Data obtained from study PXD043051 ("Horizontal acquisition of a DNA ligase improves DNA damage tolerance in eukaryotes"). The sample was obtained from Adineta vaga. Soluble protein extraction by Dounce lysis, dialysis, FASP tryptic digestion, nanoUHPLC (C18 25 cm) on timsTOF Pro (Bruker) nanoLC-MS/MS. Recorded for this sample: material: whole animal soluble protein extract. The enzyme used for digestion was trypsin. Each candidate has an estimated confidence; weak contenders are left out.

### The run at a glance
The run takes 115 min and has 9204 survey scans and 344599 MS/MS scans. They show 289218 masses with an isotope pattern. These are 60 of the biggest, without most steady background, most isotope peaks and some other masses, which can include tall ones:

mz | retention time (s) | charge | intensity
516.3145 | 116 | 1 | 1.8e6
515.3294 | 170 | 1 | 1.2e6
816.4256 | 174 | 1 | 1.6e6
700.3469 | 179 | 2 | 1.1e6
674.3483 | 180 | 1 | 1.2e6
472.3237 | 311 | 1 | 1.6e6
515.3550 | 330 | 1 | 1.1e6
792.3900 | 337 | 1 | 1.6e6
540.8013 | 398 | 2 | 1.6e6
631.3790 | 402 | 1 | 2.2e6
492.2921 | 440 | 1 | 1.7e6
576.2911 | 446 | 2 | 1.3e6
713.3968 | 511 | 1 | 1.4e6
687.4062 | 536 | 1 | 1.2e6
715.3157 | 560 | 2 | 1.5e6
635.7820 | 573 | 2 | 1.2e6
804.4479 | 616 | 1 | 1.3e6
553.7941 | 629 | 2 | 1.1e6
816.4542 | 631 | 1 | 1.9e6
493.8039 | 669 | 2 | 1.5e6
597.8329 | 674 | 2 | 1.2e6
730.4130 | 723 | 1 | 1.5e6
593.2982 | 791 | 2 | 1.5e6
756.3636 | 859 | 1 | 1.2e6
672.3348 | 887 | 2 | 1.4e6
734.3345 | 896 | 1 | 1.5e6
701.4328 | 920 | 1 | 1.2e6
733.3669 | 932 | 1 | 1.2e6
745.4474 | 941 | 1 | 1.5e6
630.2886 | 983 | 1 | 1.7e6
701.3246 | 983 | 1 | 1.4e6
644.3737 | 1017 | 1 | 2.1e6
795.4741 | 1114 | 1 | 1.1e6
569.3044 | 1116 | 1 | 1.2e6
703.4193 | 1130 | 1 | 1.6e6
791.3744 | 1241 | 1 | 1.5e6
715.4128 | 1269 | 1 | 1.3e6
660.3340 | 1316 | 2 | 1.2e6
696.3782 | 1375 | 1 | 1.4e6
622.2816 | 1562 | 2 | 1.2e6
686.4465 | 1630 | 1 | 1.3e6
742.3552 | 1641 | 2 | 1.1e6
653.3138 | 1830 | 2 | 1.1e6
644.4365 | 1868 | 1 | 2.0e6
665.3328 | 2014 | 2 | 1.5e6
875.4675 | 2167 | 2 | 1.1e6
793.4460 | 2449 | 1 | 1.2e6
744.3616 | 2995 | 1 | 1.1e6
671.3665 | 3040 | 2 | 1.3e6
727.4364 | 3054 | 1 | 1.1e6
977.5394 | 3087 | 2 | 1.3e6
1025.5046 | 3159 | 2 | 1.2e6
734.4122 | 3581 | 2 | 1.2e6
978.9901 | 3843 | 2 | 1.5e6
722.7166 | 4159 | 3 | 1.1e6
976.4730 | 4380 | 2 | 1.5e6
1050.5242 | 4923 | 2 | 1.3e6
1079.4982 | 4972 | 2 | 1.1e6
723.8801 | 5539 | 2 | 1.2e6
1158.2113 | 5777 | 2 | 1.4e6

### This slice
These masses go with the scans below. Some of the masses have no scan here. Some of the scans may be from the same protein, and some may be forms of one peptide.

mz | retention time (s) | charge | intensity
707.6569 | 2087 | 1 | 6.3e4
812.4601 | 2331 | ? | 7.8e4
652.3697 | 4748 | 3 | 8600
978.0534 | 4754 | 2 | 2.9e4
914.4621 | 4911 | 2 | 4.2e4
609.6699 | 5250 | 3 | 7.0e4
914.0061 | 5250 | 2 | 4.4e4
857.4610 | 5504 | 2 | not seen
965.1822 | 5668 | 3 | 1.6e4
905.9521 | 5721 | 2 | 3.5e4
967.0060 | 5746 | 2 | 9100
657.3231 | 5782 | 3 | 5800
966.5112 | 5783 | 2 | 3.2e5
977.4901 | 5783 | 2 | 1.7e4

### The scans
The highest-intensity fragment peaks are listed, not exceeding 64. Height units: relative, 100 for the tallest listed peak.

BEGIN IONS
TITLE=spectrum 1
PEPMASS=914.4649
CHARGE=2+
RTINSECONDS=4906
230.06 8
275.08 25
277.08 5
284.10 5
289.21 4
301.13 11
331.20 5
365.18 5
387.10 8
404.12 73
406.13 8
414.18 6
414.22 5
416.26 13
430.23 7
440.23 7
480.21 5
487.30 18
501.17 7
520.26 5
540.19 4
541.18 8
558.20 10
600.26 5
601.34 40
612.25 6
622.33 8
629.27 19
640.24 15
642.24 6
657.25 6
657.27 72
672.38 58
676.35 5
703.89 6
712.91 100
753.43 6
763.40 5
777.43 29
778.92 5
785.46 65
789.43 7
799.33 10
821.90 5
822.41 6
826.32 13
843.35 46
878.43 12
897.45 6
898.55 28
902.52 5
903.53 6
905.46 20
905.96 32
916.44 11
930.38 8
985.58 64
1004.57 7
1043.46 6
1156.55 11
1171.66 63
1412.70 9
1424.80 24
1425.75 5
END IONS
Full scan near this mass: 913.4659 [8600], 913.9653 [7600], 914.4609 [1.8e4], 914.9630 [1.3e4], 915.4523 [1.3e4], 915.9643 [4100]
Peak labels:
416.26  y3
487.30  y4
601.34  y5
672.38  y6
785.46  y7
898.55  y8
985.58  y9
1171.66  y10
1424.80  y13
712.91  y13^2
777.43  y14^2
275.08  b2
404.12  b3
501.17  b4
558.20  b5
657.27  b6
843.35  b7
930.38  b8
1043.46  b9
1156.55  b10
703.89  y13-H2O^2
387.10  b3-NH3
540.19  b5-H2O
541.18  b5-NH3
640.24  b6-NH3
826.32  b7-NH3
629.27  a6
905.46  precursor-H2O^2
905.96  precursor-NH3^2
440.23  int. PGVW
Best match: C[+57.0215]NEPGVWSLLANAQIR - toss-up, 50%; C[+57.0215]NEPGVWSILANAQIR - toss-up, 50%
Mass alone cannot separate the I and L versions.
From: Clathrin heavy chain (IZO911_LOCUS37828, A0A818KBX3, Adineta steineri)

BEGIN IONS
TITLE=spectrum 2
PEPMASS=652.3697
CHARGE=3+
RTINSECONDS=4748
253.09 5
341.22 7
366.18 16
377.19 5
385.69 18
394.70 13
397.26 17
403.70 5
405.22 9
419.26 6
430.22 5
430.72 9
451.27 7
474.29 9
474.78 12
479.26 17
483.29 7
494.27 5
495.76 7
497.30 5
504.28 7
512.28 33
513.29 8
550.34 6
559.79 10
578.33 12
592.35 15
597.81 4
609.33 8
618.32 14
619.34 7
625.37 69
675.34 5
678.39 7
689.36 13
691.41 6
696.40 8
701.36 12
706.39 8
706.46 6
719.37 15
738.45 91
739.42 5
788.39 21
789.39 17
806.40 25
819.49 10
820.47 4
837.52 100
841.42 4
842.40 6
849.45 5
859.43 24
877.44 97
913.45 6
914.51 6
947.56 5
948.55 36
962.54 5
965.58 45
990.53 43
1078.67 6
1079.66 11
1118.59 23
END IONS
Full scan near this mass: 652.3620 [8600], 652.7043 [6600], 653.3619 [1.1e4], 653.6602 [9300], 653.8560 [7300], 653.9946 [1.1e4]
Peak labels:
397.26  y3
512.28  y4
625.37  y5
738.45  y6
837.52  y7
419.26  y7^2
965.58  y8
483.29  y8^2
1078.67  y9
405.22  b3
504.28  b4
618.32  b5
719.37  b6
806.40  b7
403.70  b7^2
877.44  b8
990.53  b9
495.76  b9^2
1118.59  b10
559.79  b10^2
609.33  b11^2
494.27  y4-H2O
947.56  y8-H2O
948.55  y8-NH3
474.29  y8-H2O^2
474.78  y8-NH3^2
701.36  b6-H2O
788.39  b7-H2O
789.39  b7-NH3
394.70  b7-H2O^2
859.43  b8-H2O
430.22  b8-H2O^2
849.45  a8
962.54  a9
341.22  int. IQV
366.18  int. IDH
479.26  int. LIDH
Best match: KFEVNTSAIQVLIDHIK - near certain, 99%
From: Clathrin heavy chain (IZO911_LOCUS37828, A0A818KBX3, Adineta steineri)

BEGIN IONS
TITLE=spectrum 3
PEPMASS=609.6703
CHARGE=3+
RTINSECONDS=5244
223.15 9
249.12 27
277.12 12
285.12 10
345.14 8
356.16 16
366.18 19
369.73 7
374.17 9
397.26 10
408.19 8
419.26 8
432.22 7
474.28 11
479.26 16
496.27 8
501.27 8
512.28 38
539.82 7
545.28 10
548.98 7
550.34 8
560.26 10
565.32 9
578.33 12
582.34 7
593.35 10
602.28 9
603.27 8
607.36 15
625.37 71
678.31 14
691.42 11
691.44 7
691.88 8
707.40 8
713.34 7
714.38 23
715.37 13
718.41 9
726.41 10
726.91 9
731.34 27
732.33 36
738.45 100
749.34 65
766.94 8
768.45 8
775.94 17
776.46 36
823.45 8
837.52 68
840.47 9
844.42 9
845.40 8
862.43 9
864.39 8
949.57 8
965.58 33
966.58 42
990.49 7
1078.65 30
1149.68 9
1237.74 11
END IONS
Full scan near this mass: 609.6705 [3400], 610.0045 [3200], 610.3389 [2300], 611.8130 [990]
Against scan 2, the neutral mass is about 128.10 Da lighter. The peaks in common include that scan's y3, y4, y5, y6, y7, y7^2, y8 and y9. Shifted by that mass: that scan's b3 to 277.12 (b2 here), b7 to 678.31 (b6 here), b8 to 749.34 (b7 here), b9 to 862.43 (b8 here), b10 to 990.49 (b9 here).
Peak labels:
397.26  y3
512.28  y4
625.37  y5
738.45  y6
369.73  y6^2
837.52  y7
419.26  y7^2
965.58  y8
1078.65  y9
726.41  y13^2
775.94  y14^2
840.47  y15^2
277.12  b2
678.31  b6
749.34  b7
862.43  b8
990.49  b9
607.36  y5-H2O
474.28  y8-H2O^2
766.94  y14-H2O^2
731.34  b7-H2O
732.33  b7-NH3
844.42  b8-H2O
845.40  b8-NH3
249.12  a2
366.18  int. IDH
374.17  int. NTSA
479.26  int. LIDH
Best match: FEVNTSAIQVLIDHIK - near certain, 99%
From: Clathrin heavy chain (IZO911_LOCUS37828, A0A818KBX3, Adineta steineri)

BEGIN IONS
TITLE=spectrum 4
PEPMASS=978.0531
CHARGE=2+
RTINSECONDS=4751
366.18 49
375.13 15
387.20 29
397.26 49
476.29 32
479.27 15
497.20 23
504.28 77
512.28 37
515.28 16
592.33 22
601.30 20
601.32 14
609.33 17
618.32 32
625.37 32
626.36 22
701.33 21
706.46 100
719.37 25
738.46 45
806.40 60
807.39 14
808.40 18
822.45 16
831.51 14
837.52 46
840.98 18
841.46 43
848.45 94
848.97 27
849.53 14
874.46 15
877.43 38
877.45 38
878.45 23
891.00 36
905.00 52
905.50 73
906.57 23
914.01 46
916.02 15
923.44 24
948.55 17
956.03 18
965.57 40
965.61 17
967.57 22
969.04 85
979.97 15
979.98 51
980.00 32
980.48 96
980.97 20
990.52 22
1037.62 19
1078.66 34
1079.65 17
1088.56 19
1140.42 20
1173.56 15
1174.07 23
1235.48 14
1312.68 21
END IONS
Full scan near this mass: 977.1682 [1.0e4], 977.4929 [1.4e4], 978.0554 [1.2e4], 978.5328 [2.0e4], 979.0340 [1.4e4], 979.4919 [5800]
Same neutral mass as scan 2, at another charge and at about the same time. The peaks in common include scan 2's b11^2, y3, y4, y5, y6, y7, y8 and y9.
Peak labels:
397.26  y3
512.28  y4
625.37  y5
738.46  y6
837.52  y7
965.57  y8
1078.66  y9
914.01  y16^2
504.28  b4
618.32  b5
719.37  b6
806.40  b7
877.43  b8
990.52  b9
609.33  b11^2
848.45  b15^2
905.00  b16^2
948.55  y8-NH3
905.50  y16-NH3^2
387.20  b3-H2O
601.30  b5-NH3
476.29  a4
969.04  precursor-H2O^2
366.18  int. IDH
Best match: KFEVNTSAIQVLIDHIK - near certain, 99%
From: Clathrin heavy chain (IZO911_LOCUS37828, A0A818KBX3, Adineta steineri)

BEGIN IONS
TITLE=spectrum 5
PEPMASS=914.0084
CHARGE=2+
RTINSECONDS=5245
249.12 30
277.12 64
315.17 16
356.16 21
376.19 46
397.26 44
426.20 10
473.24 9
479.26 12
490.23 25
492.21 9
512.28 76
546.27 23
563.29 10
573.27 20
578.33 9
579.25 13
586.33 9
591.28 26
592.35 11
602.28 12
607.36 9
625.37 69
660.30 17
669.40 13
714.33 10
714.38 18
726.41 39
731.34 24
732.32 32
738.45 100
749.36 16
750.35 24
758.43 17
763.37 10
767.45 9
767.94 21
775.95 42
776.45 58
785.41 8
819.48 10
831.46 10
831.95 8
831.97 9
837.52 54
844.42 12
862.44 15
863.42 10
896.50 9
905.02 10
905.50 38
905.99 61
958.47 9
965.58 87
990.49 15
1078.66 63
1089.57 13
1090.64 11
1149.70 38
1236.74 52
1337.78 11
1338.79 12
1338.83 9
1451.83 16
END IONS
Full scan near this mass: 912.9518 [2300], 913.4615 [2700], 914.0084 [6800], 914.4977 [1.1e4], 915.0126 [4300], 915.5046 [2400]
The same neutral mass as scan 3, at another charge and at about the same time. Shared peaks include that scan's y4, y5, y6, y7, y8, y9, y13^2 and y14^2.
Peak labels:
397.26  y3
512.28  y4
625.37  y5
738.45  y6
837.52  y7
965.58  y8
1078.66  y9
1149.70  y10
1236.74  y11
1337.78  y12
669.40  y12^2
1451.83  y13
726.41  y13^2
775.95  y14^2
277.12  b2
376.19  b3
490.23  b4
591.28  b5
749.36  b7
862.44  b8
990.49  b9
1089.57  b10
607.36  y5-H2O
767.45  y14-NH3^2
831.46  y15-H2O^2
573.27  b5-H2O
660.30  b6-H2O
731.34  b7-H2O
732.32  b7-NH3
844.42  b8-H2O
831.95  b15-H2O^2
249.12  a2
563.29  a5
905.02  precursor-H2O^2
905.50  precursor-NH3^2
315.17  int. VNT
479.26  int. LIDH
776.45  y14^2 iso1
905.99  precursor-NH3^2 iso1
1338.79  y12 iso1
Best match: FEVNTSAIQVLIDHIK - near certain, 99%
From: Clathrin heavy chain (IZO911_LOCUS37828, A0A818KBX3, Adineta steineri)

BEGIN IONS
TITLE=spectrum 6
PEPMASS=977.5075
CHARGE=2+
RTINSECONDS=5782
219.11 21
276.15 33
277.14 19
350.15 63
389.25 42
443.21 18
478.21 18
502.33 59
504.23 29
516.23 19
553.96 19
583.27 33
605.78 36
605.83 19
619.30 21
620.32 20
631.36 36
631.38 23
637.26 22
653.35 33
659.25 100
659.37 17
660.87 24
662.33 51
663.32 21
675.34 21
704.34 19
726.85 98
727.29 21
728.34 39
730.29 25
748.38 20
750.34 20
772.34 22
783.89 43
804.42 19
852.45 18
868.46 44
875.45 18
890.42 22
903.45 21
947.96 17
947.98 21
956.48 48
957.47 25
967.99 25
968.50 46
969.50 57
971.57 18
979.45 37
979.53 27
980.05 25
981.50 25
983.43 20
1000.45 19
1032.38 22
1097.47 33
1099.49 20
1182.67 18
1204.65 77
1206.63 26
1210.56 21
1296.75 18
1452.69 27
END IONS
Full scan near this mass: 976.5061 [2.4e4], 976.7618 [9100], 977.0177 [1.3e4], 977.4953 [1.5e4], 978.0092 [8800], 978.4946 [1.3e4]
Peak labels:
276.15  y2
389.25  y3
502.33  y4
631.36  y5
971.57  y8
1182.67  y10
868.46  y15^2
219.11  b2
350.15  b3
659.25  b6
772.34  b7
983.43  b9
1097.47  b10
1210.56  b11
1452.69  b13
504.23  b5-H2O
968.50  precursor-H2O^2
Best match: AFMTADLPNNLIELLEK, carrying a sodium ion in place of a proton (+21.982 Da) at an undetermined site - very likely, 90%
From: Clathrin heavy chain (IZO911_LOCUS37828, A0A818KBX3, Adineta steineri)

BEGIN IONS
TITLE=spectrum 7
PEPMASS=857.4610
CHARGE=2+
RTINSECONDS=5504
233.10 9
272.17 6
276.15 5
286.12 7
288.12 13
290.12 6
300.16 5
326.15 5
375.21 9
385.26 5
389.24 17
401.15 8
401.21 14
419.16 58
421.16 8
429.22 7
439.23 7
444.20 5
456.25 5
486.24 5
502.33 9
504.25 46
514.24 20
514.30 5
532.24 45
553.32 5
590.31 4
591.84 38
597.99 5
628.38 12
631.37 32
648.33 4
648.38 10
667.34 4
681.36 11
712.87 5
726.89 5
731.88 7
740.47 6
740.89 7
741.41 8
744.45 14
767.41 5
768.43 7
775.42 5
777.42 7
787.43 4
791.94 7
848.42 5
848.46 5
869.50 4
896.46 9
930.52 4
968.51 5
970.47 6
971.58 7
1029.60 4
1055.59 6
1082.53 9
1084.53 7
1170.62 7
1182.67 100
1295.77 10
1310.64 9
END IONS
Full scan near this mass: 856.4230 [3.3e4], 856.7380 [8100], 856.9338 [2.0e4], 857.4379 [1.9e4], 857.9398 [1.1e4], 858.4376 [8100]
Against scan 6, the neutral mass is about 240.09 Da lighter. The peaks in common include scan 6's y2, y3, y4, y5, y8 and y10. Shifted by that mass: scan 6's b6 to 419.16 (b4 here), b7 to 532.24 (b5 here), b11 to 970.47 (b9 here).
Peak labels:
276.15  y2
389.24  y3
502.33  y4
631.37  y5
744.45  y6
971.58  y8
1182.67  y10
591.84  y10^2
1295.77  y11
648.38  y11^2
741.41  y13^2
791.94  y14^2
233.10  b2
419.16  b4
532.24  b5
970.47  b9
286.12  b3-H2O
401.15  b4-H2O
514.24  b5-H2O
504.25  a5
848.46  precursor-H2O^2
288.12  int. TAD
300.16  int. ADL
326.15  int. PNN
401.21  int. TADL
439.23  int. LPNN
681.36  int. PNNLIE
Best match: MTADLPNNLIELLEK - near certain, 99%
From: Clathrin heavy chain (IZO911_LOCUS37828, A0A818KBX3, Adineta steineri)

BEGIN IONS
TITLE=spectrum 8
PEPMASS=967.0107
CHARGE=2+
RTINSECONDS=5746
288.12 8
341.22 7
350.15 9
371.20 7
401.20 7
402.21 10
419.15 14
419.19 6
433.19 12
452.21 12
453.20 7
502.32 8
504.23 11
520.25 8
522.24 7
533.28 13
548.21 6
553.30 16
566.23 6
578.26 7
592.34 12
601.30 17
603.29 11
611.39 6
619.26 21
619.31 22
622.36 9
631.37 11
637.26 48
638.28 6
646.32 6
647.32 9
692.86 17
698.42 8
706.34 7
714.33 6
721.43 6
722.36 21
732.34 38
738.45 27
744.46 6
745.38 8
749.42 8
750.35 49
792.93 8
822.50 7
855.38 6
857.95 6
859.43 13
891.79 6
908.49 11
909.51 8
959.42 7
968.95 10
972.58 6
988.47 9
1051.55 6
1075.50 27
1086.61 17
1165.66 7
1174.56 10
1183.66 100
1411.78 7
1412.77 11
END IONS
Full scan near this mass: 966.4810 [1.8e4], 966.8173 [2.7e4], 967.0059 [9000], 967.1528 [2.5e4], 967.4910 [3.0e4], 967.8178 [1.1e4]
Compared with scan 6, this peptide measures about 20.99 Da lighter. The peaks in common include that scan's b3, y4 and y5. Moved by the same mass, divided by the ion's charge: that scan's y15^2 to 857.95.
Peak labels:
502.32  y4
631.37  y5
744.46  y6
1086.61  y9
1183.66  y10
592.34  y10^2
1411.78  y12
857.95  y15^2
350.15  b3
522.24  b5
637.26  b6
750.35  b7
1165.66  y10-H2O
433.19  b4-H2O
504.23  b5-H2O
619.26  b6-H2O
732.34  b7-H2O
722.36  a7
341.22  int. NLI
401.20  int. TADL
Best match: AFMTADLPN[+0.9840]NLIELLEK - toss-up, 60%; AFMTADLPNN[+0.9840]LIELLEK - long shot, 35%
The doubt is over which residue is modified.
From: Clathrin heavy chain (IZO911_LOCUS37828, A0A818KBX3, Adineta steineri)

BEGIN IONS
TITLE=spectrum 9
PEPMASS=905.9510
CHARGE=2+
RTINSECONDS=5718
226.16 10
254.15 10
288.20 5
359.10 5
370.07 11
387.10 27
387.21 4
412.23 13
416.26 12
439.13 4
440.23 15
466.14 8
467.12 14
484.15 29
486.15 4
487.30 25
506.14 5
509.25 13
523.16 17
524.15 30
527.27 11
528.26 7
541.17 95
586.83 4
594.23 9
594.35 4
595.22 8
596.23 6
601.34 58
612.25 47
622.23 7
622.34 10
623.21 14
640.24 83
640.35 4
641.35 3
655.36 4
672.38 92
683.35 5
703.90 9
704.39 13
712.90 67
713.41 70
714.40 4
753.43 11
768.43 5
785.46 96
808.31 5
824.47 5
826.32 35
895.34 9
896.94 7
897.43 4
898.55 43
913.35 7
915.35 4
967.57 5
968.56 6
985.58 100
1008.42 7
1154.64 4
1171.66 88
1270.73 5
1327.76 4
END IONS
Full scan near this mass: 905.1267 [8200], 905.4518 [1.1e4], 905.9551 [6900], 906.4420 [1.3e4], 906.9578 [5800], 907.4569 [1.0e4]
Peak labels:
288.20  y2
416.26  y3
487.30  y4
601.34  y5
672.38  y6
785.46  y7
898.55  y8
985.58  y9
1171.66  y10
1270.73  y11
1327.76  y12
712.90  y13^2
387.10  b3
484.15  b4
541.17  b5
640.24  b6
826.32  b7
913.35  b8
655.36  y6-NH3
768.43  y7-NH3
967.57  y9-H2O
968.56  y9-NH3
1154.64  y10-NH3
703.90  y13-H2O^2
704.39  y13-NH3^2
370.07  b3-NH3
466.14  b4-H2O
467.12  b4-NH3
523.16  b5-H2O
524.15  b5-NH3
622.23  b6-H2O
623.21  b6-NH3
808.31  b7-H2O
895.34  b8-H2O
1008.42  b9-H2O
359.10  a3
612.25  a6
896.94  precursor-H2O^2
897.43  precursor-NH3^2
254.15  int. PGV
387.21  int. WSL
440.23  int. PGVW
527.27  int. PGVWS
640.35  int. PGVWSL
713.41  y13^2 iso1
Best match: C[+57.0215]N[-17.0265]EPGVWSLLANAQIR - long shot, 35%; C[+57.0215]N[-17.0265]EPGVWSILANAQIR - long shot, 35%; none of these - long shot, 30%
Mass alone cannot separate the I and L versions.
From: Clathrin heavy chain (IZO911_LOCUS37828, A0A818KBX3, Adineta steineri), if the peptide is right

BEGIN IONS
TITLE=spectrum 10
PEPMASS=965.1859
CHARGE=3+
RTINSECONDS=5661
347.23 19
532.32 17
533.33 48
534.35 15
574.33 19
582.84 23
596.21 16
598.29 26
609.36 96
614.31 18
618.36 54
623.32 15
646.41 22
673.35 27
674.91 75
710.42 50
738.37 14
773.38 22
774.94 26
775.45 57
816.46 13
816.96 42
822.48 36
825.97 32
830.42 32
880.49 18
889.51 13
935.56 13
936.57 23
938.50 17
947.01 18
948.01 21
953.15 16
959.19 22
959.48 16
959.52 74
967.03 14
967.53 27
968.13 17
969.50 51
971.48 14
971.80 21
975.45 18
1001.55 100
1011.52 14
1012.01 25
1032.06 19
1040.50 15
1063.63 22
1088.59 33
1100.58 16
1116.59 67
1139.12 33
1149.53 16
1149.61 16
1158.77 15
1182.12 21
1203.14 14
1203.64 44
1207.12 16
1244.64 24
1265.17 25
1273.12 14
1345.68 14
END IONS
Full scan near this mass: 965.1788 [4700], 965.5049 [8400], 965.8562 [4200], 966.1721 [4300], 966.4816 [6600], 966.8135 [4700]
Peak labels:
347.23  y3
533.33  y5
646.41  y6
775.45  y7
1001.55  y9
1116.59  y10
1244.64  y11
1345.68  y12
673.35  y12^2
773.38  y14^2
822.48  b7
935.56  b8
1063.63  b9
532.32  b9^2
582.84  b10^2
618.36  b11^2
674.91  b12^2
710.42  b13^2
774.94  b14^2
889.51  b16^2
947.01  b17^2
614.31  y11-NH3^2
971.48  y18-NH3^2
574.33  b10-NH3^2
609.36  b11-H2O^2
816.46  b15-H2O^2
816.96  b15-NH3^2
880.49  b16-H2O^2
938.50  b17-NH3^2
1265.17  b23-H2O^2
959.19  precursor-H2O^3
959.52  precursor-NH3^3
Best match: RPLIDQVIQTALAETQDPEEISVTVK - near certain, 98%
From: Clathrin heavy chain (IZO911_LOCUS37828, A0A818KBX3, Adineta steineri)

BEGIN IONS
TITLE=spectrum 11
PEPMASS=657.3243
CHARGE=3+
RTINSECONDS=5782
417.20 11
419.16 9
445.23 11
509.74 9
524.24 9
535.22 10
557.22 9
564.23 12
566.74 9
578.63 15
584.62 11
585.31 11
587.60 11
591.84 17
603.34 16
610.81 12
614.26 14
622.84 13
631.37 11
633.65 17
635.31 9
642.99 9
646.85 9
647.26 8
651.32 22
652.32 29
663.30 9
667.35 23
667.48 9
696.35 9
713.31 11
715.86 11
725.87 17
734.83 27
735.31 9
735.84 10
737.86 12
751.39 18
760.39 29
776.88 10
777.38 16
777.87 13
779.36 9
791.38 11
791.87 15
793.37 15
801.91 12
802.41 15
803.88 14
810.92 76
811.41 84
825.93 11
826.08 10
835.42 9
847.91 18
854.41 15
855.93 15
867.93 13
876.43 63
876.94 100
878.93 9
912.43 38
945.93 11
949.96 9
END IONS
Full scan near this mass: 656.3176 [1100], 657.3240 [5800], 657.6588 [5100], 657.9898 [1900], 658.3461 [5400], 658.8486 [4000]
Peak labels:
610.81  y10^2
667.35  y11^2
760.39  y13^2
810.92  y14^2
876.43  y15^2
584.62  y15^3
949.96  y16^2
633.65  y16^3
715.86  y12-H2O^2
751.39  y13-H2O^2
801.91  y14-H2O^2
802.41  y14-NH3^2
867.93  y15-NH3^2
651.32  precursor-H2O^3
419.16  int. MTAD
811.41  y14^2 iso1
876.94  y15^2 iso1
Best match: AFMTADLPNNLIELLEK, carrying a calcium ion in place of two protons (+37.947 Da) at an undetermined site - long shot, 25%; none of these - likely, 75%
From: Clathrin heavy chain (IZO911_LOCUS37828, A0A818KBX3, Adineta steineri), if the peptide is right

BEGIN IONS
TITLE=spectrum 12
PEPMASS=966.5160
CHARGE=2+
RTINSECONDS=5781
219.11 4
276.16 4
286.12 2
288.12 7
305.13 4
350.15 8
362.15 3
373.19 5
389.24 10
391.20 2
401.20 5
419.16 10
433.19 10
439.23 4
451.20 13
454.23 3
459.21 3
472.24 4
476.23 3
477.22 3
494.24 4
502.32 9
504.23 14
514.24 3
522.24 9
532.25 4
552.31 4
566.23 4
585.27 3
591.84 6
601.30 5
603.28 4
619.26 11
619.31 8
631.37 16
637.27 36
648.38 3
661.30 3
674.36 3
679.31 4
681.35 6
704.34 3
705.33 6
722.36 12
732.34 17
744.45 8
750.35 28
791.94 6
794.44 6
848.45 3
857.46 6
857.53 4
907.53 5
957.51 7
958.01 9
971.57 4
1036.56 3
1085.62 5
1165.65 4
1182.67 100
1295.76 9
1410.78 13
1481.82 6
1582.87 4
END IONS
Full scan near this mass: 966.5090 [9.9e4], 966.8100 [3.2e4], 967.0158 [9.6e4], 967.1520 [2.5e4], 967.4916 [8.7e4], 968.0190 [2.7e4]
Relative to scan 6, this peptide measures about 21.98 Da lighter. Recurring here: scan 6's b2, b3, y2, y3, y4, y5, y8 and y10. Moved by the same mass, divided by the ion's charge: that scan's b6 to 637.27, b7 to 750.35, y15^2 to 857.46.
Peak labels:
276.16  y2
389.24  y3
502.32  y4
631.37  y5
744.45  y6
857.53  y7
971.57  y8
1085.62  y9
1182.67  y10
591.84  y10^2
1295.76  y11
648.38  y11^2
1410.78  y12
1481.82  y13
1582.87  y14
791.94  y14^2
857.46  y15^2
219.11  b2
350.15  b3
451.20  b4
522.24  b5
637.27  b6
750.35  b7
1165.65  y10-NH3
848.45  y15-H2O^2
433.19  b4-H2O
504.23  b5-H2O
619.26  b6-H2O
732.34  b7-H2O
494.24  a5
722.36  a7
957.51  precursor-H2O^2
958.01  precursor-NH3^2
288.12  int. TAD
401.20  int. TADL
419.16  int. MTAD
439.23  int. LPNN
552.31  int. PNNLI
681.35  int. PNNLIE
Best match: AFMTADLPNNLIELLEK - near certain, 99%
From: Clathrin heavy chain (IZO911_LOCUS37828, A0A818KBX3, Adineta steineri)

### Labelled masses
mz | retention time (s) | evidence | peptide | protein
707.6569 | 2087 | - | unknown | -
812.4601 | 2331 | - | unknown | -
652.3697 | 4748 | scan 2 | KFEVNTSAIQVLIDHIK | Clathrin heavy chain (A0A818KBX3)
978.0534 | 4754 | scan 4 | KFEVNTSAIQVLIDHIK | Clathrin heavy chain (A0A818KBX3)
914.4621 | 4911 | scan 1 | C[+57.0215]NEPGVWSLLANAQIR (I or L uncertain) | Clathrin heavy chain (A0A818KBX3)
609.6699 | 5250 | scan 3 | FEVNTSAIQVLIDHIK | Clathrin heavy chain (A0A818KBX3)
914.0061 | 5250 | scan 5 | FEVNTSAIQVLIDHIK | Clathrin heavy chain (A0A818KBX3)
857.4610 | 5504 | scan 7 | MTADLPNNLIELLEK | Clathrin heavy chain (A0A818KBX3)
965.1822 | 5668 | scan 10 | RPLIDQVIQTALAETQDPEEISVTVK | Clathrin heavy chain (A0A818KBX3)
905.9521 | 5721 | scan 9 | C[+57.0215]N[-17.0265]EPGVWSLLANAQIR (only a guess) | Clathrin heavy chain (A0A818KBX3), if the peptide is right
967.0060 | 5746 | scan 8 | AFMTADLPN[+0.9840]NLIELLEK (site uncertain) | Clathrin heavy chain (A0A818KBX3)
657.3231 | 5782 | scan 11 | AFMTADLPNNLIELLEK and a calcium ion in place of two protons (+37.947 Da), position not fixed by the fragments (only a guess) | Clathrin heavy chain (A0A818KBX3), if the peptide is right
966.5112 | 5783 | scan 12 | AFMTADLPNNLIELLEK | Clathrin heavy chain (A0A818KBX3)
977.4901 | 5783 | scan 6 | AFMTADLPNNLIELLEK and a sodium ion in place of a proton (+21.982 Da), position not fixed by the fragments | Clathrin heavy chain (A0A818KBX3)

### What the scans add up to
- Scans 1, 2, 3, 4, 5, 6, 7, 8, 10 and 12: 6 peptides of Clathrin heavy chain (IZO911_LOCUS37828, A0A818KBX3, Adineta steineri). These scans cover residues 968-1010, 1074-1090 and 1102-1117 of its 1672 residues. Scans 9 and 11 may belong here too.